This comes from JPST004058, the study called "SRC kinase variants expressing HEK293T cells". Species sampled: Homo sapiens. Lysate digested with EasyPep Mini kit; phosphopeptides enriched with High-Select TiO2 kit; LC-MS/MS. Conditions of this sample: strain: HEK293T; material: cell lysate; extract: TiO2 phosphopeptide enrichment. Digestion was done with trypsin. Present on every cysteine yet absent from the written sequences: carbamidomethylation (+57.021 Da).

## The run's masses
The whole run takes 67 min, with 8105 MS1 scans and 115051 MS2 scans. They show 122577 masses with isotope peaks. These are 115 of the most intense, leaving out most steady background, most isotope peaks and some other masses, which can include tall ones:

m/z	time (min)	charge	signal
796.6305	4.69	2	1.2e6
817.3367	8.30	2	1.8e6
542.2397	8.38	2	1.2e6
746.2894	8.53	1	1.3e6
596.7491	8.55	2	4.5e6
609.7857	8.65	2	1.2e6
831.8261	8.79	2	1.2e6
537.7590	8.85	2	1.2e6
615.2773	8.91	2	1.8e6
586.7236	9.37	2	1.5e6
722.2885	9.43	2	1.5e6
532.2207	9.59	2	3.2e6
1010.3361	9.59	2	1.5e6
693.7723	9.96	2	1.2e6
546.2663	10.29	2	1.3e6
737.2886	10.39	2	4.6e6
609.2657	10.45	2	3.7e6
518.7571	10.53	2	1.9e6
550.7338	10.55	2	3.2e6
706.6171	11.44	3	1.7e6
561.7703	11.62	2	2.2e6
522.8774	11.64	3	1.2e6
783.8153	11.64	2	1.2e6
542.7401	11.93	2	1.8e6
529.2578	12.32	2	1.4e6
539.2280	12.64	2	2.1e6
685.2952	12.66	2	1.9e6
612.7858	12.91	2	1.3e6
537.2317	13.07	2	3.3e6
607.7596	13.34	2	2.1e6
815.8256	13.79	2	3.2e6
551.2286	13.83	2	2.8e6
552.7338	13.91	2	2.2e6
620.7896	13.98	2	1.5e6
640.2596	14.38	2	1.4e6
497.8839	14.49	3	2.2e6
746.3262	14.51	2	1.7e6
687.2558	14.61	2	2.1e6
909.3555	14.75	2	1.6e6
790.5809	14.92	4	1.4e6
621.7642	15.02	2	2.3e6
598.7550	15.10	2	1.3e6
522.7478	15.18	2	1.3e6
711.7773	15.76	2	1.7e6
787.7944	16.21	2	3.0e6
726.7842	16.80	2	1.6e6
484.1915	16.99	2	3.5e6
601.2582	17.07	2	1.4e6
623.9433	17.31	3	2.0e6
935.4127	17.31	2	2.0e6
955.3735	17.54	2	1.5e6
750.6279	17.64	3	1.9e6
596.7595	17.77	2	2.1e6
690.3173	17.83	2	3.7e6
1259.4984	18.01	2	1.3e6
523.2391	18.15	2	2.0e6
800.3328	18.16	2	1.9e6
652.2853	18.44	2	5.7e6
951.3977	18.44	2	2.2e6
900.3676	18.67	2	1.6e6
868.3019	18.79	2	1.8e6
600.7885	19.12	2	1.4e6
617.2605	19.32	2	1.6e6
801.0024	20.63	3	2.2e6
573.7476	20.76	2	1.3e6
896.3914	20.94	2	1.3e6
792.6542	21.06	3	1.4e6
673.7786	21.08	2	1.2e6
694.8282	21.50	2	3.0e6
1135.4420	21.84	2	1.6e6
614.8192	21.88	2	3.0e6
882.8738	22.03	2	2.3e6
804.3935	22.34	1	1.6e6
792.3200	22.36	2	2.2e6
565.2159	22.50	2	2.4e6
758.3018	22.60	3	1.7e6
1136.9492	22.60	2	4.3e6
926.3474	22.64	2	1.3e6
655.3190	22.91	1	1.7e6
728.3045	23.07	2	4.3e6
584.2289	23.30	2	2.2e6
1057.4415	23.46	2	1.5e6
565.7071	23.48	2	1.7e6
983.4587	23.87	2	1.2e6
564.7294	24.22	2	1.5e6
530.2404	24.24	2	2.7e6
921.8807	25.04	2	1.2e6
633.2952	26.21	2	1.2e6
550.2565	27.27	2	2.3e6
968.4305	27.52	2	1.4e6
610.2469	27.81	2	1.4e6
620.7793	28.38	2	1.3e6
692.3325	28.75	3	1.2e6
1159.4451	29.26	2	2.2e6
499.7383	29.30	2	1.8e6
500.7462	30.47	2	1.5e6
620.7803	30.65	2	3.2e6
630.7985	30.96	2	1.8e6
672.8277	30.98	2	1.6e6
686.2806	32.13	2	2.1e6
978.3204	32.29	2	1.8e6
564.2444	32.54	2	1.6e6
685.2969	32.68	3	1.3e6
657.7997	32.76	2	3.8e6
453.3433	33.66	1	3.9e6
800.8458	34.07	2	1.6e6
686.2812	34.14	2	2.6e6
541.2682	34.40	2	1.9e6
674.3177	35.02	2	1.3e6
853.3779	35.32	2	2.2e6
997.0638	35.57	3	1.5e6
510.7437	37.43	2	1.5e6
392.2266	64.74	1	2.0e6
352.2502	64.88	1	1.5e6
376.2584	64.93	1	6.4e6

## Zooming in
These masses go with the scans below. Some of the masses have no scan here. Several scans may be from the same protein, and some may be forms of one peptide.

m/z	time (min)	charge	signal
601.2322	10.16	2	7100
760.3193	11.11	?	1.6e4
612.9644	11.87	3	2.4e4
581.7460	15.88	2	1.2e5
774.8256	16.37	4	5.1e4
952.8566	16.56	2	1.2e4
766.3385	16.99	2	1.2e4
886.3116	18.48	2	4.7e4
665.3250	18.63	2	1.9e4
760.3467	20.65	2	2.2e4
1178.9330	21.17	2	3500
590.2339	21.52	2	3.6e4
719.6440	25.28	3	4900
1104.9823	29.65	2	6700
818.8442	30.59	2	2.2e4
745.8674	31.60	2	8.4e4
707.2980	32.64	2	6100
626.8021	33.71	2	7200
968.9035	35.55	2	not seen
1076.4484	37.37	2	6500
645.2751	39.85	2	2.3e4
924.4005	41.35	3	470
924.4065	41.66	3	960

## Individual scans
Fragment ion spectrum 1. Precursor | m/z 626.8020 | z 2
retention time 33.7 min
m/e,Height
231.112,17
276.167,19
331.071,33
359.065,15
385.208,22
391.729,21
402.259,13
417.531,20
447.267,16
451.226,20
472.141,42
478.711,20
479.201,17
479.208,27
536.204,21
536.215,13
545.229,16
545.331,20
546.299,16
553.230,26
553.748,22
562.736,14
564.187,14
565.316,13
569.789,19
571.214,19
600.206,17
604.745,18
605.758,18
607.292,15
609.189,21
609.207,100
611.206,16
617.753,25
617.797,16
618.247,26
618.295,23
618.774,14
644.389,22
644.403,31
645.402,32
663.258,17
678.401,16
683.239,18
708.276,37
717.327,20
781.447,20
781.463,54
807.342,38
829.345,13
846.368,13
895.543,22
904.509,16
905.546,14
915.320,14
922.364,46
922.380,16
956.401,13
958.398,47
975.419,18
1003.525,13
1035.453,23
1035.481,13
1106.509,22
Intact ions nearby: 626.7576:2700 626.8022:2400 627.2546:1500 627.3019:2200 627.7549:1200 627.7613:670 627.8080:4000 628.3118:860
Interpretation: DY(+79.97)IHVVDLAK (near certain)
Protein: UDP-glucose 4-epimerase (GALE, Q14376)
Peak annotations: 331.07 is a(2)+, 359.07 is b(2)+, 451.23 is internal HVVD, 472.14 is b(3)+, 545.33 is y(5)+, 553.75 is b(9)++, 609.21 is b(4)+, 617.80 is precursor-H2O++, 618.30 is precursor-NH3++, 644.40 is y(6)+, 708.28 is b(5)+, 781.46 is y(7)+, 807.34 is b(6)+, 922.36 is b(7)+, 1035.45 is b(8)+, 1106.51 is b(9)+

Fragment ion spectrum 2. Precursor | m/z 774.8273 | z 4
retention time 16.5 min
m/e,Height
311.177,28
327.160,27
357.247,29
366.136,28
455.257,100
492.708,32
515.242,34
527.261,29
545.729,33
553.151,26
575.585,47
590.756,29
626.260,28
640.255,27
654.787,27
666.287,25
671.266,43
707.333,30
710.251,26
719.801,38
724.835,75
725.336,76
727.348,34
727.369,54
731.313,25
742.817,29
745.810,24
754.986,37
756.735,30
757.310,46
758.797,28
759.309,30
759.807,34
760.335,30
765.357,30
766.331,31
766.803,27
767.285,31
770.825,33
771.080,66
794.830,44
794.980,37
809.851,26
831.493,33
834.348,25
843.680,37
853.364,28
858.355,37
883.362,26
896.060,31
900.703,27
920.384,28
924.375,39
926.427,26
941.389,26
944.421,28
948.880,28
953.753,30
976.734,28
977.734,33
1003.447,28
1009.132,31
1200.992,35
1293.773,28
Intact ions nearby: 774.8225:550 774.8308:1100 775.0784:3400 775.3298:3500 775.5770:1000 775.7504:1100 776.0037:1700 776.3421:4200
Interpretation: unknown

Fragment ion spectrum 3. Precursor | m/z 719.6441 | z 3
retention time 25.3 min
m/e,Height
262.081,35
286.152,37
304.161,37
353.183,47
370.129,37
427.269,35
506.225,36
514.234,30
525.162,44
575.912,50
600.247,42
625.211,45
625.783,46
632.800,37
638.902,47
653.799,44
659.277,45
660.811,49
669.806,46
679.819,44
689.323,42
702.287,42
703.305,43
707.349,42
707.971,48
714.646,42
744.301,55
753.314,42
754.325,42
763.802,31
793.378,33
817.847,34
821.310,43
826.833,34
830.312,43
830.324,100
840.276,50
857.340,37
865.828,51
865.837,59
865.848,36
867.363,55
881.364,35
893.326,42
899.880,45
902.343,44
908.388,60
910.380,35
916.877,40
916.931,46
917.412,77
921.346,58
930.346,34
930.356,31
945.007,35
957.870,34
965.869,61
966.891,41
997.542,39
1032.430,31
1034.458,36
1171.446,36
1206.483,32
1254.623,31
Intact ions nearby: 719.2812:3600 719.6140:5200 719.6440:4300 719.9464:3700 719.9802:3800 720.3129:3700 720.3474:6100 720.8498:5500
Interpretation: LLAEAGTSQDGGDAGTS(+79.97)HDFK (toss-up) / LLAEAGTSQDGGDAGT(+79.97)SHDFK (long shot) / LLAEAGTS(+79.97)QDGGDAGTSHDFK (long shot)
Protein: Zinc finger and BTB domain-containing protein 10 (ZBTB10, Q96DT7)
Peak annotations for the first candidate: 702.29 is y(14)-H3PO4++, 821.31 is y(16)-H2O++, 830.31 is y(16)++, 857.34 is y(17)-NH3++, 865.84 is y(17)++, 865.85 is b(18)-H2O++, 881.36 is y(18)-H3PO4++, 916.88 is y(19)-H3PO4++, 921.35 is y(18)-H2O++, 930.36 is y(18)++, 965.87 is y(19)++, 1171.45 is y(11)+

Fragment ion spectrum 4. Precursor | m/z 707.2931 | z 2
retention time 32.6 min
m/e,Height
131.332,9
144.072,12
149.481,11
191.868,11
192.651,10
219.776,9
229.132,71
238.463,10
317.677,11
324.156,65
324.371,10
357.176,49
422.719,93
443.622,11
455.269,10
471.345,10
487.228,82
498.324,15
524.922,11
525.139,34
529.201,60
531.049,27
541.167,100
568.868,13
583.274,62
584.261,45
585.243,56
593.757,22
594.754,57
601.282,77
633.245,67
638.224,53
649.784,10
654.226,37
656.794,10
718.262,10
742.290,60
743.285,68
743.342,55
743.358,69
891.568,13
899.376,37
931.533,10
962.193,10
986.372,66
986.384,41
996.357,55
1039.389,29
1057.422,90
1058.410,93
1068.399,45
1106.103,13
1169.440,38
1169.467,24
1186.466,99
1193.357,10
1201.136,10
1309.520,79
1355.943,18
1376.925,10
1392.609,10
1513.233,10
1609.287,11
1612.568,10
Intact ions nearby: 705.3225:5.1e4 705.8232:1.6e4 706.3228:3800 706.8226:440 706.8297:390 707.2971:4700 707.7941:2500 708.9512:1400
Interpretation: NLEAY(+79.97)AANPHSF (near certain)
Protein: Suppressor of SWI4 1 homolog (PPAN, Q9NQ55)
Peak annotations: 357.18 is b(3)+, 487.23 is y(4)+, 529.20 is y(9)++, 583.27 is y(5)-H2O+, 601.28 is y(5)+, 654.23 is b(5)-NH3+, 742.29 is b(6)+, 743.34 is y(7)+, 986.37 is y(8)+, 1039.39 is y(9)-H2O+, 1057.42 is y(9)+, 1169.44 is y(10)-NH3+, 1186.47 is y(10)+

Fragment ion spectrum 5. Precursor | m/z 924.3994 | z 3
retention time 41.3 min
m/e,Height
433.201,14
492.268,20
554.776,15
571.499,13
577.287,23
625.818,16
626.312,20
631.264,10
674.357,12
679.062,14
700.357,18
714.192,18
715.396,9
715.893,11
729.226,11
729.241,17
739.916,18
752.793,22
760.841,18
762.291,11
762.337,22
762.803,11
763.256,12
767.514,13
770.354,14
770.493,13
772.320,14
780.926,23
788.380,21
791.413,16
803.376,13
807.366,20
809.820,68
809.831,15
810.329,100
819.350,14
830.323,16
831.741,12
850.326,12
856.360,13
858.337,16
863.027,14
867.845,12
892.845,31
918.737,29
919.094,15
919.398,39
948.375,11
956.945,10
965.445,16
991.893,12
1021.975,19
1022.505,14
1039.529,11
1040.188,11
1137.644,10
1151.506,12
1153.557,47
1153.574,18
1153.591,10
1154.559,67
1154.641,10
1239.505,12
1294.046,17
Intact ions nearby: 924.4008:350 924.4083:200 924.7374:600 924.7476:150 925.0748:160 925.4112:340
Interpretation: LALPGHAESYNPPPEY(+79.97)LLS(+79.97)EEER (very likely)
Protein: Ribosome biogenesis protein BOP1 (BOP1, Q14137)
Peak annotations: 433.20 is y(3)+, 577.29 is b(11)++, 625.82 is b(12)++, 631.26 is y(5)-H3PO4+, 729.24 is y(5)+, 752.79 is y(11)-NH3++, 760.84 is y(12)-H3PO4++, 809.82 is y(12)++, 810.33 is y(12)++ 13C, 858.34 is y(13)-NH3++, 863.03 is y(21)+++, 918.74 is precursor-NH3+++, 948.38 is y(14)++, 956.95 is b(17)-NH3++, 965.45 is b(17)++, 991.89 is y(15)++, 1021.98 is b(18)++, 1039.53 is b(10)+, 1153.56 is b(11)+, 1154.56 is b(11)+ 13C, 1294.05 is y(21)++

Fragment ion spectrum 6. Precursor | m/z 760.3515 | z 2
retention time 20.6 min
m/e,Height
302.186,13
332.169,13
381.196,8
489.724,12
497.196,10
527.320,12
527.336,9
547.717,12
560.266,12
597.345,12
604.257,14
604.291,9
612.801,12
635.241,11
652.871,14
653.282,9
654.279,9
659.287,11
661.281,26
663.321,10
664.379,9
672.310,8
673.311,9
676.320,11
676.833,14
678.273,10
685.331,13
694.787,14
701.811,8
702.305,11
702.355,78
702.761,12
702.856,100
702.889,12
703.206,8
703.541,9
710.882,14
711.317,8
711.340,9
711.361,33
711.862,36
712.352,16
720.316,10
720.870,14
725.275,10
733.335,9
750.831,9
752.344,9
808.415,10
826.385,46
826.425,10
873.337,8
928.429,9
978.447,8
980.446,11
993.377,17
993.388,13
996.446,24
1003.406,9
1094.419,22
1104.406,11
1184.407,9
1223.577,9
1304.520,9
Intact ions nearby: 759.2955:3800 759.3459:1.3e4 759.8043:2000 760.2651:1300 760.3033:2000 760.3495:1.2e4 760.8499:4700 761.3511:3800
Interpretation: VVNITS(+79.97)PGHDASSR (very likely)
Protein: ETS-related transcription factor Elf-2 (ELF2, Q15723)
Peak annotations: 497.20 is y(9)++, 527.32 is b(5)+, 547.72 is y(10)++, 604.26 is y(11)++, 661.28 is y(12)++, 672.31 is y(6)+, 676.32 is b(6)-H2O+, 701.81 is y(13)-H2O++, 702.31 is y(13)-NH3++, 711.32 is y(7)-H2O+, 711.36 is precursor-H3PO4++, 711.86 is precursor-H3PO4++ 13C, 826.39 is y(8)+, 993.38 is y(9)+, 996.45 is y(10)-H3PO4+, 1094.42 is y(10)+, 1223.58 is y(12)-H3PO4+, 1304.52 is y(12)-NH3+

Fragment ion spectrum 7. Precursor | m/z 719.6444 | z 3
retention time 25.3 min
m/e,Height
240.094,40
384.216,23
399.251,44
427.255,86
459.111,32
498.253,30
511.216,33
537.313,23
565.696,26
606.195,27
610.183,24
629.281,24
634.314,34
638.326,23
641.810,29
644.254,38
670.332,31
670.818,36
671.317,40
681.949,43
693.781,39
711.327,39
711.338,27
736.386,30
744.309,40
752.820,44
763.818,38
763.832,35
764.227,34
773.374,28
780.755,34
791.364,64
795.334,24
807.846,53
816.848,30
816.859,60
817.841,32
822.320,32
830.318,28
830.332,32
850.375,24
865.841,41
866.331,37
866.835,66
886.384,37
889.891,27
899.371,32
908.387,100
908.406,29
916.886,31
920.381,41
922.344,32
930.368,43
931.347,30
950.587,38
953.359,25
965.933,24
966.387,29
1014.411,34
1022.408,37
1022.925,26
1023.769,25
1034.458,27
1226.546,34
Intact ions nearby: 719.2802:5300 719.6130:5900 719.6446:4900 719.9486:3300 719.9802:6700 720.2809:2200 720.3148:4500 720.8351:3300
Interpretation: LLAEAGTS(+79.97)QDGGDAGTSHDFK (likely) / LLAEAGT(+79.97)SQDGGDAGTSHDFK (long shot)
Protein: Zinc finger and BTB domain-containing protein 10 (ZBTB10, Q96DT7)
Peak annotations for the first candidate: 427.26 is b(4)+, 537.31 is b(6)-H2O+, 644.25 is y(19)+++, 681.95 is y(20)+++, 752.82 is y(15)-H3PO4++, 791.36 is y(7)+, 816.85 is y(17)-H3PO4++, 830.32 is y(16)++, 865.84 is y(17)++, 866.33 is b(18)-NH3++, 866.84 is b(18)-NH3++ 13C, 916.89 is y(19)-H3PO4++, 930.37 is y(18)++, 1022.41 is y(20)++, 1034.46 is y(10)+

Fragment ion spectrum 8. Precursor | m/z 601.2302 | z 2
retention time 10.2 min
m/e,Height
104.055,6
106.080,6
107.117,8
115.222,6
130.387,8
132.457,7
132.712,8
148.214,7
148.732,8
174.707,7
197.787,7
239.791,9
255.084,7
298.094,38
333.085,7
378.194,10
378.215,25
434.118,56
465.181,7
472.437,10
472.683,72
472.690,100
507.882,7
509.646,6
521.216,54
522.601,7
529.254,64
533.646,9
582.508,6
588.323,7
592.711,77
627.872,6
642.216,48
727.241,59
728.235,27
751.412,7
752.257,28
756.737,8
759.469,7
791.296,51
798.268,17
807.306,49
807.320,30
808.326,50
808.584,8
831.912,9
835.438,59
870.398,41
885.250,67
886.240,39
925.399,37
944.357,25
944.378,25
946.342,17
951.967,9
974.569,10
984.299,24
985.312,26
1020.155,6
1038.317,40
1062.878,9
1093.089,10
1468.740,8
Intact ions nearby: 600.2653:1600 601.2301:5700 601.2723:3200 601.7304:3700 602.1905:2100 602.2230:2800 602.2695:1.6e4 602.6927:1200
Interpretation: CPHCSY(+79.97)VAK (near certain)
Protein: Zinc finger and BTB domain-containing protein 10 (ZBTB10, Q96DT7)
Peak annotations: 434.12 is b(6)-H2O++, 472.69 is y(7)++, 521.22 is y(8)++, 592.71 is precursor-NH3++, 642.22 is b(5)+, 807.31 is y(6)+, 885.25 is b(6)+, 944.38 is y(7)+, 984.30 is b(7)+

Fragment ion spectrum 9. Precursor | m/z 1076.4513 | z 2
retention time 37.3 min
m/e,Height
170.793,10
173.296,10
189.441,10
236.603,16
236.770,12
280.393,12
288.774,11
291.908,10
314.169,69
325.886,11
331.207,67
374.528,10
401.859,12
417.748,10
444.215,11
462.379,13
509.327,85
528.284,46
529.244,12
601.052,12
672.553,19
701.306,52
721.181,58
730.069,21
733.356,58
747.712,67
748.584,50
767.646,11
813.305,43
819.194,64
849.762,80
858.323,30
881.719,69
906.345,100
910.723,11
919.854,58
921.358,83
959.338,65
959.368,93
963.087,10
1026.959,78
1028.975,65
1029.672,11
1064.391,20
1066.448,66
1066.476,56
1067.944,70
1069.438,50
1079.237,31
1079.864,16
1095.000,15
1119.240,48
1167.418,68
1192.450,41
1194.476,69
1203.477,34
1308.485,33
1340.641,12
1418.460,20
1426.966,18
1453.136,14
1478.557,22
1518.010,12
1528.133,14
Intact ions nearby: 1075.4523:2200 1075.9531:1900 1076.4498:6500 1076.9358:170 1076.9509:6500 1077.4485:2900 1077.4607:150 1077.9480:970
Interpretation: EALNVFGNDY(+79.97)DTEDGTGVR (very likely)
Protein: UDP-glucose 4-epimerase (GALE, Q14376)
Peak annotations: 314.17 is b(3)+, 331.21 is y(3)+, 733.36 is y(7)+, 813.31 is y(14)++, 919.85 is y(16)++, 1067.94 is precursor-NH3++, 1192.45 is y(10)+, 1203.48 is b(10)+, 1478.56 is y(13)+

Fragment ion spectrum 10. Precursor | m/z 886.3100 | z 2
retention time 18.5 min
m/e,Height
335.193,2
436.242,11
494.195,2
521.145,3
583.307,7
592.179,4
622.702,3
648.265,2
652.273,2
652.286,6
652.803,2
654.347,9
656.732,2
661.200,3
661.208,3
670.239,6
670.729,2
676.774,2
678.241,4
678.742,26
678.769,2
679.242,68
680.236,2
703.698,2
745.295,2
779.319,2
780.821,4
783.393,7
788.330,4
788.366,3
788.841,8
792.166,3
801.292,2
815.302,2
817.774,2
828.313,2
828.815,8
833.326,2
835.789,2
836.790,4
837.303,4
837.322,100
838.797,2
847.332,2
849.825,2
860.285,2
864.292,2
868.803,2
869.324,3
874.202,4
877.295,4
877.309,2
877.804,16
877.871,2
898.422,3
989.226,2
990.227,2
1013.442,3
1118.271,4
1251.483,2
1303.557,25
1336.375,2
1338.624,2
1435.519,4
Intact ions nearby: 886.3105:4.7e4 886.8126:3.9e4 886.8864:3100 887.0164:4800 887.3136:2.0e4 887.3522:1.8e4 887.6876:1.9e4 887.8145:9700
Interpretation: THS(+79.97)DAS(+79.97)DDEAFTTSK (very likely) / T(+79.97)HSDAS(+79.97)DDEAFTTSK (long shot)
Protein: Rho GTPase-activating protein 5 (ARHGAP5, Q13017)
Peak annotations for the first candidate: 335.19 is y(3)+, 436.24 is y(4)+, 494.20 is b(5)-H3PO4+, 521.15 is b(4)+, 583.31 is y(5)+, 592.18 is b(5)+, 654.35 is y(6)+, 661.20 is b(6)-H3PO4+, 670.24 is b(12)-H3PO4++, 783.39 is y(7)+, 835.79 is y(14)++, 837.32 is precursor-H3PO4++, 874.20 is b(7)+, 877.31 is precursor-H2O++, 877.80 is precursor-NH3++, 898.42 is y(8)+, 989.23 is b(8)+, 990.23 is b(8)+ 13C, 1013.44 is y(9)+, 1118.27 is b(9)+, 1251.48 is y(11)+, 1336.38 is b(11)+, 1435.52 is y(13)-H3PO4+

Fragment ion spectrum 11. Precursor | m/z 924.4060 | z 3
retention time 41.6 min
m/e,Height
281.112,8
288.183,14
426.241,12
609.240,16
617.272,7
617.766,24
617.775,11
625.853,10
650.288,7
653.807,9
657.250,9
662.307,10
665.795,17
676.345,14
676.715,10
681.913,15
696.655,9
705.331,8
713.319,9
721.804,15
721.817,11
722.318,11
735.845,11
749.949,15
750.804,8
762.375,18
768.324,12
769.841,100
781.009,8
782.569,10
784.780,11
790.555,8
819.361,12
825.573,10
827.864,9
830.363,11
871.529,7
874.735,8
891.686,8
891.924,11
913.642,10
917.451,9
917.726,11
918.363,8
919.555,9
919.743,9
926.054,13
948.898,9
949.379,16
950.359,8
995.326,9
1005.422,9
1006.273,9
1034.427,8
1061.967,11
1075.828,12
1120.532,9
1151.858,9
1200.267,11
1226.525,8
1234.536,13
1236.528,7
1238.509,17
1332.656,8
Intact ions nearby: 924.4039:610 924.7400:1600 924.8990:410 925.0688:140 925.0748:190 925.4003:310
Interpretation: LALPGHAESY(+79.97)NPPPEY(+79.97)LLSEEER (very likely)
Protein: Ribosome biogenesis protein BOP1 (BOP1, Q14137)
Peak annotations: 617.27 is b(11)++, 617.78 is b(11)++ 13C, 665.80 is b(12)++, 762.38 is y(6)+, 769.84 is y(12)++, 948.90 is b(16)++, 1005.42 is b(17)++, 1061.97 is b(18)++, 1234.54 is b(21)++

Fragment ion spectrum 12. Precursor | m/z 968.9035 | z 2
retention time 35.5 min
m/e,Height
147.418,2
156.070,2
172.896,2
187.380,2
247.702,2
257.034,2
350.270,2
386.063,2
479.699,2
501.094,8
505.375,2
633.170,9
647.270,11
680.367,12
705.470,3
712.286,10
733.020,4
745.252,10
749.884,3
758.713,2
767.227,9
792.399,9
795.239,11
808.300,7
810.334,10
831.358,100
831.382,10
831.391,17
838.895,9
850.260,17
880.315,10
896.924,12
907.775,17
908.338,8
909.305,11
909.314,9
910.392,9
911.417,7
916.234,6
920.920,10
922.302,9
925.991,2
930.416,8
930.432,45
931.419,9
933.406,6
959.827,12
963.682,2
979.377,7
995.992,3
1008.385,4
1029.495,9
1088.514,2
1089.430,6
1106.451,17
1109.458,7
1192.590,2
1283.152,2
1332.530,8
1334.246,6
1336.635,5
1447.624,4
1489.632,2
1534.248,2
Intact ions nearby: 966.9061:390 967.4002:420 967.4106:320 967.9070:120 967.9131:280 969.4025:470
Interpretation: GYS(+79.97)DEIYVVPDDSQNR (likely) / GY(+79.97)SDEIYVVPDDSQNR (long shot)
Protein: Rho GTPase-activating protein 5 (ARHGAP5, Q13017)
Peak annotations for the first candidate: 647.27 is b(6)-H3PO4+, 745.25 is b(6)+, 810.33 is b(7)-H3PO4+, 831.36 is y(7)+, 930.43 is y(8)+, 1029.50 is y(9)+, 1106.45 is b(9)+

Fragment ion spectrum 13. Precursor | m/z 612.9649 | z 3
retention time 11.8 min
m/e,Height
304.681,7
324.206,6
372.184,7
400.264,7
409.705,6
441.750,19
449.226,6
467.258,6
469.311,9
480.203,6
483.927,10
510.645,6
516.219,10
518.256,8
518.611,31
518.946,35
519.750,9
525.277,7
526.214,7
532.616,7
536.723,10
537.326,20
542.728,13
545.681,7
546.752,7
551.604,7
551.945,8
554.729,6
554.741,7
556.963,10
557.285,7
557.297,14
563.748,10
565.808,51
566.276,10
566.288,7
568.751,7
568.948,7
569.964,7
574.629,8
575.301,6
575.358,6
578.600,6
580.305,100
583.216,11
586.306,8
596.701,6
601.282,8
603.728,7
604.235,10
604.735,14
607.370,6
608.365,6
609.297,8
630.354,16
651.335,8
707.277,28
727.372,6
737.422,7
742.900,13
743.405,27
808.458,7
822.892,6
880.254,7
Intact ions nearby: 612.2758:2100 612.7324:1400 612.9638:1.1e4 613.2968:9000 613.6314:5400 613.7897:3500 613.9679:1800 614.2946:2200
Interpretation: ANS(+79.97)PEKPPEAGAAHKPR (very likely)
Protein: Leucine-rich repeat and WD repeat-containing protein 1 (LRWD1, Q9UFC0)
Peak annotations: 304.68 is y(5)++, 400.26 is y(3)+, 537.33 is y(4)+, 542.73 is b(10)-NH3++, 557.30 is y(11)-NH3++, 565.81 is y(11)++, 566.28 is b(12)-H3PO4++, 580.31 is precursor-H3PO4+++, 608.37 is y(5)+, 609.30 is b(6)-H3PO4+, 707.28 is b(6)+, 742.90 is y(14)++, 822.89 is b(16)-H2O++

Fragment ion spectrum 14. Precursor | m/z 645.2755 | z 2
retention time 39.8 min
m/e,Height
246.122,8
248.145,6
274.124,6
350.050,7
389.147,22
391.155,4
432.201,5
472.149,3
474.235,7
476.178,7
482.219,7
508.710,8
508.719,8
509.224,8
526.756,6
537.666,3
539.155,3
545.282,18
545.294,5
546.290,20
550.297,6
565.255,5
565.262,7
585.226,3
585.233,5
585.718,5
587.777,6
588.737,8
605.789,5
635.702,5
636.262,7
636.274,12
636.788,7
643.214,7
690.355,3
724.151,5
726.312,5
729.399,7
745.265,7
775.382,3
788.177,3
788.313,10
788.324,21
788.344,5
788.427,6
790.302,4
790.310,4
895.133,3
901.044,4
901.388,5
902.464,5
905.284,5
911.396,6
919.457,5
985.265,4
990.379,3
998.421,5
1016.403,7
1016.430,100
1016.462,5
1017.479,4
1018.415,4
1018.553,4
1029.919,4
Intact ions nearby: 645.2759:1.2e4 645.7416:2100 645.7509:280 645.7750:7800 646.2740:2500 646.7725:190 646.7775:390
Interpretation: CLDLY(+79.97)LCPR (near certain)
Protein: Ribosome biogenesis protein BOP1 (BOP1, Q14137)
Peak annotations: 246.12 is a(2)+, 274.12 is b(2)+, 389.15 is b(3)+, 432.20 is y(3)+, 472.15 is internal DLY(+79.97), 508.72 is y(7)++, 509.22 is y(7)++ 13C, 545.28 is y(4)+, 565.26 is y(8)++, 585.23 is internal LDLY(+79.97), 636.27 is precursor-H2O++, 745.27 is b(5)+, 788.31 is y(5)+, 901.39 is y(6)+, 998.42 is y(7)-H2O+, 1016.43 is y(7)+

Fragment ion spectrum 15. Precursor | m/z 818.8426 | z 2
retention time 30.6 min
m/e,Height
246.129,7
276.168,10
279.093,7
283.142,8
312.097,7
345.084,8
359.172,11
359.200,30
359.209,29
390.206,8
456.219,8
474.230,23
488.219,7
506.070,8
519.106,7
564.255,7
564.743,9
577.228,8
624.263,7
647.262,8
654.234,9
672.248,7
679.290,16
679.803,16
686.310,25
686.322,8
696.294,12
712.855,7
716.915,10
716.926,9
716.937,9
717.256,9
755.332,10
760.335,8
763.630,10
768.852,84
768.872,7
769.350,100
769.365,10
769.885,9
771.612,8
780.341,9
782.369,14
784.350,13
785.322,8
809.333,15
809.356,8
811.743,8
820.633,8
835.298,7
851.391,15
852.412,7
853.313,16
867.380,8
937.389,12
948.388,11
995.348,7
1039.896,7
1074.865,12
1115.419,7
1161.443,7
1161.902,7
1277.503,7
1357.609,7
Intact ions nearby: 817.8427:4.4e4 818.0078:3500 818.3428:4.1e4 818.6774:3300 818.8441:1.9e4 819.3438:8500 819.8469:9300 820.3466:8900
Interpretation: NMIENSYLS(+79.97)DNTR (very likely)
Protein: Rho GTPase-activating protein 5 (ARHGAP5, Q13017)
Peak annotations: 276.17 is y(2)+, 359.17 is b(3)+, 390.21 is y(3)+, 488.22 is b(4)+, 654.23 is y(5)-H2O+, 696.29 is y(11)++, 785.32 is y(6)+, 948.39 is y(7)+, 1115.42 is b(9)-NH3+

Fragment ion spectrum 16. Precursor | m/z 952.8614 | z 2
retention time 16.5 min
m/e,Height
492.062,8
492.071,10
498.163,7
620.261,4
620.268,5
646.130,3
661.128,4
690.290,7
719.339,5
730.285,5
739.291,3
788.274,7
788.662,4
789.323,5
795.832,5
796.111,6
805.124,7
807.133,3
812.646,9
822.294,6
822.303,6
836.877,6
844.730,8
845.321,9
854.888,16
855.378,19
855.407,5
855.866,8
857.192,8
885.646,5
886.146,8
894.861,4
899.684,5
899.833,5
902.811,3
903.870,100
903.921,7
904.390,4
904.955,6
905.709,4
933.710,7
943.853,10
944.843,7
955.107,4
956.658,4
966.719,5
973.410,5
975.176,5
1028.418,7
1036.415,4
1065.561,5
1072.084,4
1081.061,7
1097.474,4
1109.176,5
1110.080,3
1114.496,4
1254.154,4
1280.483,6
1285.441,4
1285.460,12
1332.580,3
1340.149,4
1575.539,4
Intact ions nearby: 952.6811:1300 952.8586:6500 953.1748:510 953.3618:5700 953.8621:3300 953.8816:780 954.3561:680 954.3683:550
Interpretation: SELS(+79.97)QS(+79.97)QHEVNEDSR (near certain)
Protein: Colorectal mutant cancer protein (MCC, P23508)
Peak annotations: 620.26 is y(5)+, 739.29 is y(12)-H3PO4++, 788.27 is y(12)++, 795.83 is y(13)-H3PO4++, 822.30 is b(7)-H3PO4+, 903.87 is precursor-H3PO4++, 943.85 is precursor-H2O++, 1280.48 is y(10)+, 1285.44 is b(10)+, 1575.54 is y(12)+

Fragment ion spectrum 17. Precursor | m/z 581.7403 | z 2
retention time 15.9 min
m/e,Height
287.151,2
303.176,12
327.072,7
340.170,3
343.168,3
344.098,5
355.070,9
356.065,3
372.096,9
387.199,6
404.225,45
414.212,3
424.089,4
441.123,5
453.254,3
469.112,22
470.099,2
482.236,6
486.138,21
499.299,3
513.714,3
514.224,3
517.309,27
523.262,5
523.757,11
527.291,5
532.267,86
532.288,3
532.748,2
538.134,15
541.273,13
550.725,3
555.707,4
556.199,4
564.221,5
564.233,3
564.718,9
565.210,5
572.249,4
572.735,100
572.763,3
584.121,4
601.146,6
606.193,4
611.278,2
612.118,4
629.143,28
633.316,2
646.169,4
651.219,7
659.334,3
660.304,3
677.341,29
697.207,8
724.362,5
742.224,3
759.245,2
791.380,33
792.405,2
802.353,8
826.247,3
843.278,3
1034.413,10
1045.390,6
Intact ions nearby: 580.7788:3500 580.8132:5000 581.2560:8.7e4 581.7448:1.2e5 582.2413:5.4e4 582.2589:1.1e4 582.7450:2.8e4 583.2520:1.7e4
Interpretation: QY(+79.97)NCLTQR (near certain)
Protein: Probable U3 small nucleolar RNA-associated protein 11 (UTP11, Q9Y3A2)
Peak annotations: 303.18 is y(2)+, 344.10 is a(2)+, 355.07 is b(2)-NH3+, 372.10 is b(2)+, 387.20 is y(3)-NH3+, 404.23 is y(3)+, 469.11 is b(3)-NH3+, 486.14 is b(3)+, 499.30 is y(4)-H2O+, 517.31 is y(4)+, 532.75 is precursor-H3PO4++, 572.74 is precursor-H2O++, 629.14 is b(4)-NH3+, 646.17 is b(4)+, 659.33 is y(5)-H2O+, 677.34 is y(5)+, 742.22 is b(5)-NH3+, 791.38 is y(6)+, 843.28 is b(6)-NH3+, 1034.41 is y(7)+

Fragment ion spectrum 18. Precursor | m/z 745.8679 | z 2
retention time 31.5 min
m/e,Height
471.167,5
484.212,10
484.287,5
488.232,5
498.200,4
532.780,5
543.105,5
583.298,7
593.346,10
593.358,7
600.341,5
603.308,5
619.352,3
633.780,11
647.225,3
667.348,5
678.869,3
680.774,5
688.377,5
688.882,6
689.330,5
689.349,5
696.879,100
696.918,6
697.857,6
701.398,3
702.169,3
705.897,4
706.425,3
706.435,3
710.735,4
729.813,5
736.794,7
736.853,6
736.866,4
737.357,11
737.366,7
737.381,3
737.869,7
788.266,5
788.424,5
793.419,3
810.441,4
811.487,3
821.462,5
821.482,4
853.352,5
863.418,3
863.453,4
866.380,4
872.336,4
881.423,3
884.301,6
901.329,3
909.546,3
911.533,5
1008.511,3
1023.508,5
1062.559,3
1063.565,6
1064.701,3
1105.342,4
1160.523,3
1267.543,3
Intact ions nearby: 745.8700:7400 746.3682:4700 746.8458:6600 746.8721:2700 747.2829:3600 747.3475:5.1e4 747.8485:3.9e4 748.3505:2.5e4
Interpretation: RPDDVPLSLS(+79.97)PSK (likely) / RPDDVPLS(+79.97)LSPSK (long shot) / RPDDVPLSLSPS(+79.97)K (long shot)
Protein: Leucine-rich repeat and WD repeat-containing protein 1 (LRWD1, Q9UFC0)
Peak annotations for the first candidate: 484.21 is b(4)+, 498.20 is y(4)+, 600.34 is y(6)-H3PO4+, 696.88 is precursor-H3PO4++, 736.87 is precursor-H2O++, 737.36 is precursor-NH3++, 737.37 is precursor-H2O++ 13C, 737.87 is precursor-H2O++ 13C2, 793.42 is b(7)+, 863.42 is b(8)-NH3+, 909.55 is y(9)-H3PO4+, 1062.56 is b(10)-H3PO4+, 1160.52 is b(10)+

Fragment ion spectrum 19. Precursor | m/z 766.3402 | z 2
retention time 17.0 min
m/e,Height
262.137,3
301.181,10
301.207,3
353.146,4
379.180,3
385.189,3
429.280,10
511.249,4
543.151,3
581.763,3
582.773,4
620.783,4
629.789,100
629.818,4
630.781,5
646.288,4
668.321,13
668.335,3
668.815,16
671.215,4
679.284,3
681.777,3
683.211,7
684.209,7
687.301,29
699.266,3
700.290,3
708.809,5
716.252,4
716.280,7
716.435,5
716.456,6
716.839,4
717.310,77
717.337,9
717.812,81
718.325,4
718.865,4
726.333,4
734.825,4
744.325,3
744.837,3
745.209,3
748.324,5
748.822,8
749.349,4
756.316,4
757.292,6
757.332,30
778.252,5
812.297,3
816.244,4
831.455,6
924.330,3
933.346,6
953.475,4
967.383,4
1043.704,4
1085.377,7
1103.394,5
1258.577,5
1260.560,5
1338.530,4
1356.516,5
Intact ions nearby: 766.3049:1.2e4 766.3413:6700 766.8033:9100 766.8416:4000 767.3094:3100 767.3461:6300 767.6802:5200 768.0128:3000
Interpretation: GTDPSY(+79.97)DSSLKPGK (very likely)
Protein: Roquin-1 (RC3H1, Q5TC82)
Peak annotations: 301.18 is y(3)+, 353.15 is b(4)-H2O+, 429.28 is y(4)+, 543.15 is internal DPSY(+79.97), 620.78 is y(11)-H2O++, 629.79 is y(11)++, 683.21 is b(6)-H2O+, 687.30 is y(12)++, 716.44 is y(7)+, 757.33 is precursor-H2O++, 816.24 is b(7)+, 831.46 is y(8)+, 1085.38 is b(10)-H2O+, 1103.39 is b(10)+, 1258.58 is y(11)+

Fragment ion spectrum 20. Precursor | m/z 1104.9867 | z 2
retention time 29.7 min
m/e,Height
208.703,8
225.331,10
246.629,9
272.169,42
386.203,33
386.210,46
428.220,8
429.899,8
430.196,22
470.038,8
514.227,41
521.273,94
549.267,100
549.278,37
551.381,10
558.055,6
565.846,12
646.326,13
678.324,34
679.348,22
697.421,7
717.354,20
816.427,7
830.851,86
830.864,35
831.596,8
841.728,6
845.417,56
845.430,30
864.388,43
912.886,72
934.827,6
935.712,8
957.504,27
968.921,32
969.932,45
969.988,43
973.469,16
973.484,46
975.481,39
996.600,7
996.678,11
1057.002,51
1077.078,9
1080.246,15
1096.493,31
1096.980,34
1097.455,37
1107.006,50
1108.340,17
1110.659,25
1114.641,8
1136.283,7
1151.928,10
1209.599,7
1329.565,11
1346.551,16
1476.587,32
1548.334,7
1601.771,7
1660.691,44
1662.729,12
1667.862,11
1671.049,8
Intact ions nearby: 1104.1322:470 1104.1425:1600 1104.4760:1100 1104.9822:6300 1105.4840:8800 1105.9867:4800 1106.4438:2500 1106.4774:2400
Interpretation: GSQLYPAQQTDVY(+79.97)YQDPR (very likely) / GSQLYPAQQT(+79.97)DVYYQDPR (long shot)
Protein: Roquin-1 (RC3H1, Q5TC82)
Peak annotations for the first candidate: 272.17 is y(2)+, 386.20 is b(4)+, 521.27 is a(5)+, 549.27 is b(5)+, 646.33 is b(6)+, 678.32 is y(5)+, 717.35 is b(7)+, 830.85 is y(13)++, 845.42 is b(8)+, 968.92 is y(15)++, 973.47 is b(9)+, 1346.55 is y(10)-H2O+, 1660.69 is y(13)+

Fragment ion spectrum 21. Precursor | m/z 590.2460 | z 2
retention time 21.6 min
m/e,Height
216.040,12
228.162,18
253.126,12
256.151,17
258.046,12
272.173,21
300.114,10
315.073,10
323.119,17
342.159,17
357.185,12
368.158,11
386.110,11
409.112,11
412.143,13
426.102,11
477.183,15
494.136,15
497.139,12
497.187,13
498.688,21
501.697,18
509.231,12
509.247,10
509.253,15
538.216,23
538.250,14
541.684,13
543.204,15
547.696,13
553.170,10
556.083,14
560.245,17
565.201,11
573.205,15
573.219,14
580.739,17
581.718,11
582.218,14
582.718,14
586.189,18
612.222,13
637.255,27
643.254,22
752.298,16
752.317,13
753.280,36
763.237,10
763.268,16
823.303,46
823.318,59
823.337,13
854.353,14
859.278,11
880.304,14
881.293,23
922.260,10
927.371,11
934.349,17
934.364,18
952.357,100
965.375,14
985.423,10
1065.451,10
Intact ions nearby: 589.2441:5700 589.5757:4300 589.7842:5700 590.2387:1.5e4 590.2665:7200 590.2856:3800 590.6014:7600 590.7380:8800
Against scan 4, the neutral mass is about 234.09 Da lighter. Moved by the same mass: that scan's y(4)+ to 253.13 (y(2)+ here), y(7)+ to 509.25 (y(5)+ here), y(9)+ to 823.32 (y(7)+ here), y(10)+ to 952.36 (y(8)+ here).
Interpretation: NLEAY(+79.97)AANPH (near certain)
Protein: Suppressor of SWI4 1 homolog (PPAN, Q9NQ55)
Peak annotations: 253.13 is y(2)+, 509.25 is y(5)+, 823.32 is y(7)+, 927.37 is b(8)+, 934.35 is y(8)-H2O+, 952.36 is y(8)+, 1065.45 is y(9)+

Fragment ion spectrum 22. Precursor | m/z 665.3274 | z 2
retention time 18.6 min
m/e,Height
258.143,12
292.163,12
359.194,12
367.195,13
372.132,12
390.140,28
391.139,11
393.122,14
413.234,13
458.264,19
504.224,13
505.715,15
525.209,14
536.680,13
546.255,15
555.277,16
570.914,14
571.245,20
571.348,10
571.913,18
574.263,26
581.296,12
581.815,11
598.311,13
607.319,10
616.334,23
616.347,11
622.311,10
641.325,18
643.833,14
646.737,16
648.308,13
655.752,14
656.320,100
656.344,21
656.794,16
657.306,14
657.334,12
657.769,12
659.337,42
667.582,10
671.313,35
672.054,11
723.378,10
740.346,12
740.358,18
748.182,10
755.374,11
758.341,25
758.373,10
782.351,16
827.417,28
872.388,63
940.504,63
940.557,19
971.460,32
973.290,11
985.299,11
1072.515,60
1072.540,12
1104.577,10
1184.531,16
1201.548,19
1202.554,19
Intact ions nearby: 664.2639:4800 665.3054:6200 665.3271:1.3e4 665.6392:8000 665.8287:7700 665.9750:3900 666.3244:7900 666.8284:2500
Interpretation: KETVNSPAIY(+79.97)K (near certain)
Protein: Probable U3 small nucleolar RNA-associated protein 11 (UTP11, Q9Y3A2)
Peak annotations: 258.14 is b(2)+, 359.19 is b(3)+, 372.13 is y(2)-H2O+, 390.14 is y(2)+, 458.26 is b(4)+, 525.21 is internal PAIY(+79.97), 555.28 is b(5)-NH3+, 574.26 is y(4)+, 616.33 is precursor-H3PO4++, 641.33 is b(6)-H2O+, 656.32 is precursor-H2O++, 659.34 is b(6)+, 671.31 is y(5)+, 740.35 is y(6)-H2O+, 758.34 is y(6)+, 827.42 is b(8)+, 872.39 is y(7)+, 940.50 is b(9)+, 971.46 is y(8)+, 1072.52 is y(9)+, 1184.53 is y(10)-NH3+, 1201.55 is y(10)+, 1202.55 is y(10)+ 13C

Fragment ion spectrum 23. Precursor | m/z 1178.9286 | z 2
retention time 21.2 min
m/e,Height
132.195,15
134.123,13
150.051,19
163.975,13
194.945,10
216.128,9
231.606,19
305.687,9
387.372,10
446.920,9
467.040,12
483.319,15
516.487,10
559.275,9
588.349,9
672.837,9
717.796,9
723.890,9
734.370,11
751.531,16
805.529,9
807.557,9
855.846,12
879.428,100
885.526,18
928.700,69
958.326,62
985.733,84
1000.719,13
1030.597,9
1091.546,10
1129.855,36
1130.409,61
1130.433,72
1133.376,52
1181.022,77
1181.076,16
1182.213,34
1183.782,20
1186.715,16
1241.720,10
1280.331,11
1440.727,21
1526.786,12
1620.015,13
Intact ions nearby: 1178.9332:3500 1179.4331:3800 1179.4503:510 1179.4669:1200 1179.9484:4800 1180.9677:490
Interpretation: unassigned

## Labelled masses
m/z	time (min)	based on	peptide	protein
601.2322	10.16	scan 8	CPHCSY(+79.97)VAK	ZBTB10
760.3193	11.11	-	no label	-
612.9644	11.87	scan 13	ANS(+79.97)PEKPPEAGAAHKPR	LRWD1
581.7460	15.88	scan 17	QY(+79.97)NCLTQR	UTP11
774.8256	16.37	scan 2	no label	-
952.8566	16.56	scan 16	SELS(+79.97)QS(+79.97)QHEVNEDSR	MCC
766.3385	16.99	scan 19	GTDPSY(+79.97)DSSLKPGK	RC3H1
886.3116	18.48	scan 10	THS(+79.97)DAS(+79.97)DDEAFTTSK (site uncertain)	ARHGAP5
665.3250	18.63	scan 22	KETVNSPAIY(+79.97)K	UTP11
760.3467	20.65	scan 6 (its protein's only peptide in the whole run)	VVNITS(+79.97)PGHDASSR	ELF2 (rests on one peptide)
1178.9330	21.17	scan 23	no label	-
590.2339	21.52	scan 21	NLEAY(+79.97)AANPH	PPAN
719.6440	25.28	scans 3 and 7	LLAEAGTS(+79.97)QDGGDAGTSHDFK (site uncertain)	ZBTB10
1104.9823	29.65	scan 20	GSQLYPAQQTDVY(+79.97)YQDPR (site uncertain)	RC3H1
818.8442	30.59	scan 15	NMIENSYLS(+79.97)DNTR	ARHGAP5
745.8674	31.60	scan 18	RPDDVPLSLS(+79.97)PSK (site uncertain)	LRWD1
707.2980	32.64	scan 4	NLEAY(+79.97)AANPHSF	PPAN
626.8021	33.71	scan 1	DY(+79.97)IHVVDLAK	GALE
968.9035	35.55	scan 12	GYS(+79.97)DEIYVVPDDSQNR (site uncertain)	ARHGAP5
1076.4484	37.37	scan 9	EALNVFGNDY(+79.97)DTEDGTGVR	GALE
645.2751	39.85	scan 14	CLDLY(+79.97)LCPR	BOP1
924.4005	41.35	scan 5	LALPGHAESYNPPPEY(+79.97)LLS(+79.97)EEER	BOP1
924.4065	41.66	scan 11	LALPGHAESY(+79.97)NPPPEY(+79.97)LLSEEER	BOP1

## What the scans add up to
- Scans 1 and 9: 2 peptides of UDP-glucose 4-epimerase (GALE, Q14376). These scans cover residues 221-249 of its 348 residues.
- Scans 3, 7 and 8: 2 peptides of Zinc finger and BTB domain-containing protein 10 (ZBTB10, Q96DT7). These scans cover residues 640-660 and 724-732 of its 871 residues.
- Scans 4 and 21: 2 peptides of Suppressor of SWI4 1 homolog (PPAN, Q9NQ55). These scans cover residues 21-32 of its 473 residues.
- Scans 5, 11 and 14: 2 peptides of Ribosome biogenesis protein BOP1 (BOP1, Q14137). These scans cover residues 305-327 and 367-375 of its 746 residues.
- Scans 10, 12 and 15: 3 peptides of Rho GTPase-activating protein 5 (ARHGAP5, Q13017). These scans cover residues 943-955, 1103-1118 and 1171-1185 of its 1502 residues.
- Scans 13 and 18: 2 peptides of Leucine-rich repeat and WD repeat-containing protein 1 (LRWD1, Q9UFC0). These scans cover residues 210-226 and 234-246 of its 647 residues.
- Scans 17 and 22: 2 peptides of Probable U3 small nucleolar RNA-associated protein 11 (UTP11, Q9Y3A2). These scans cover residues 198-205 and 236-246 of its 253 residues.
- Scans 19 and 20: 2 peptides of Roquin-1 (RC3H1, Q5TC82). These scans cover residues 511-524 and 580-597 of its 1133 residues.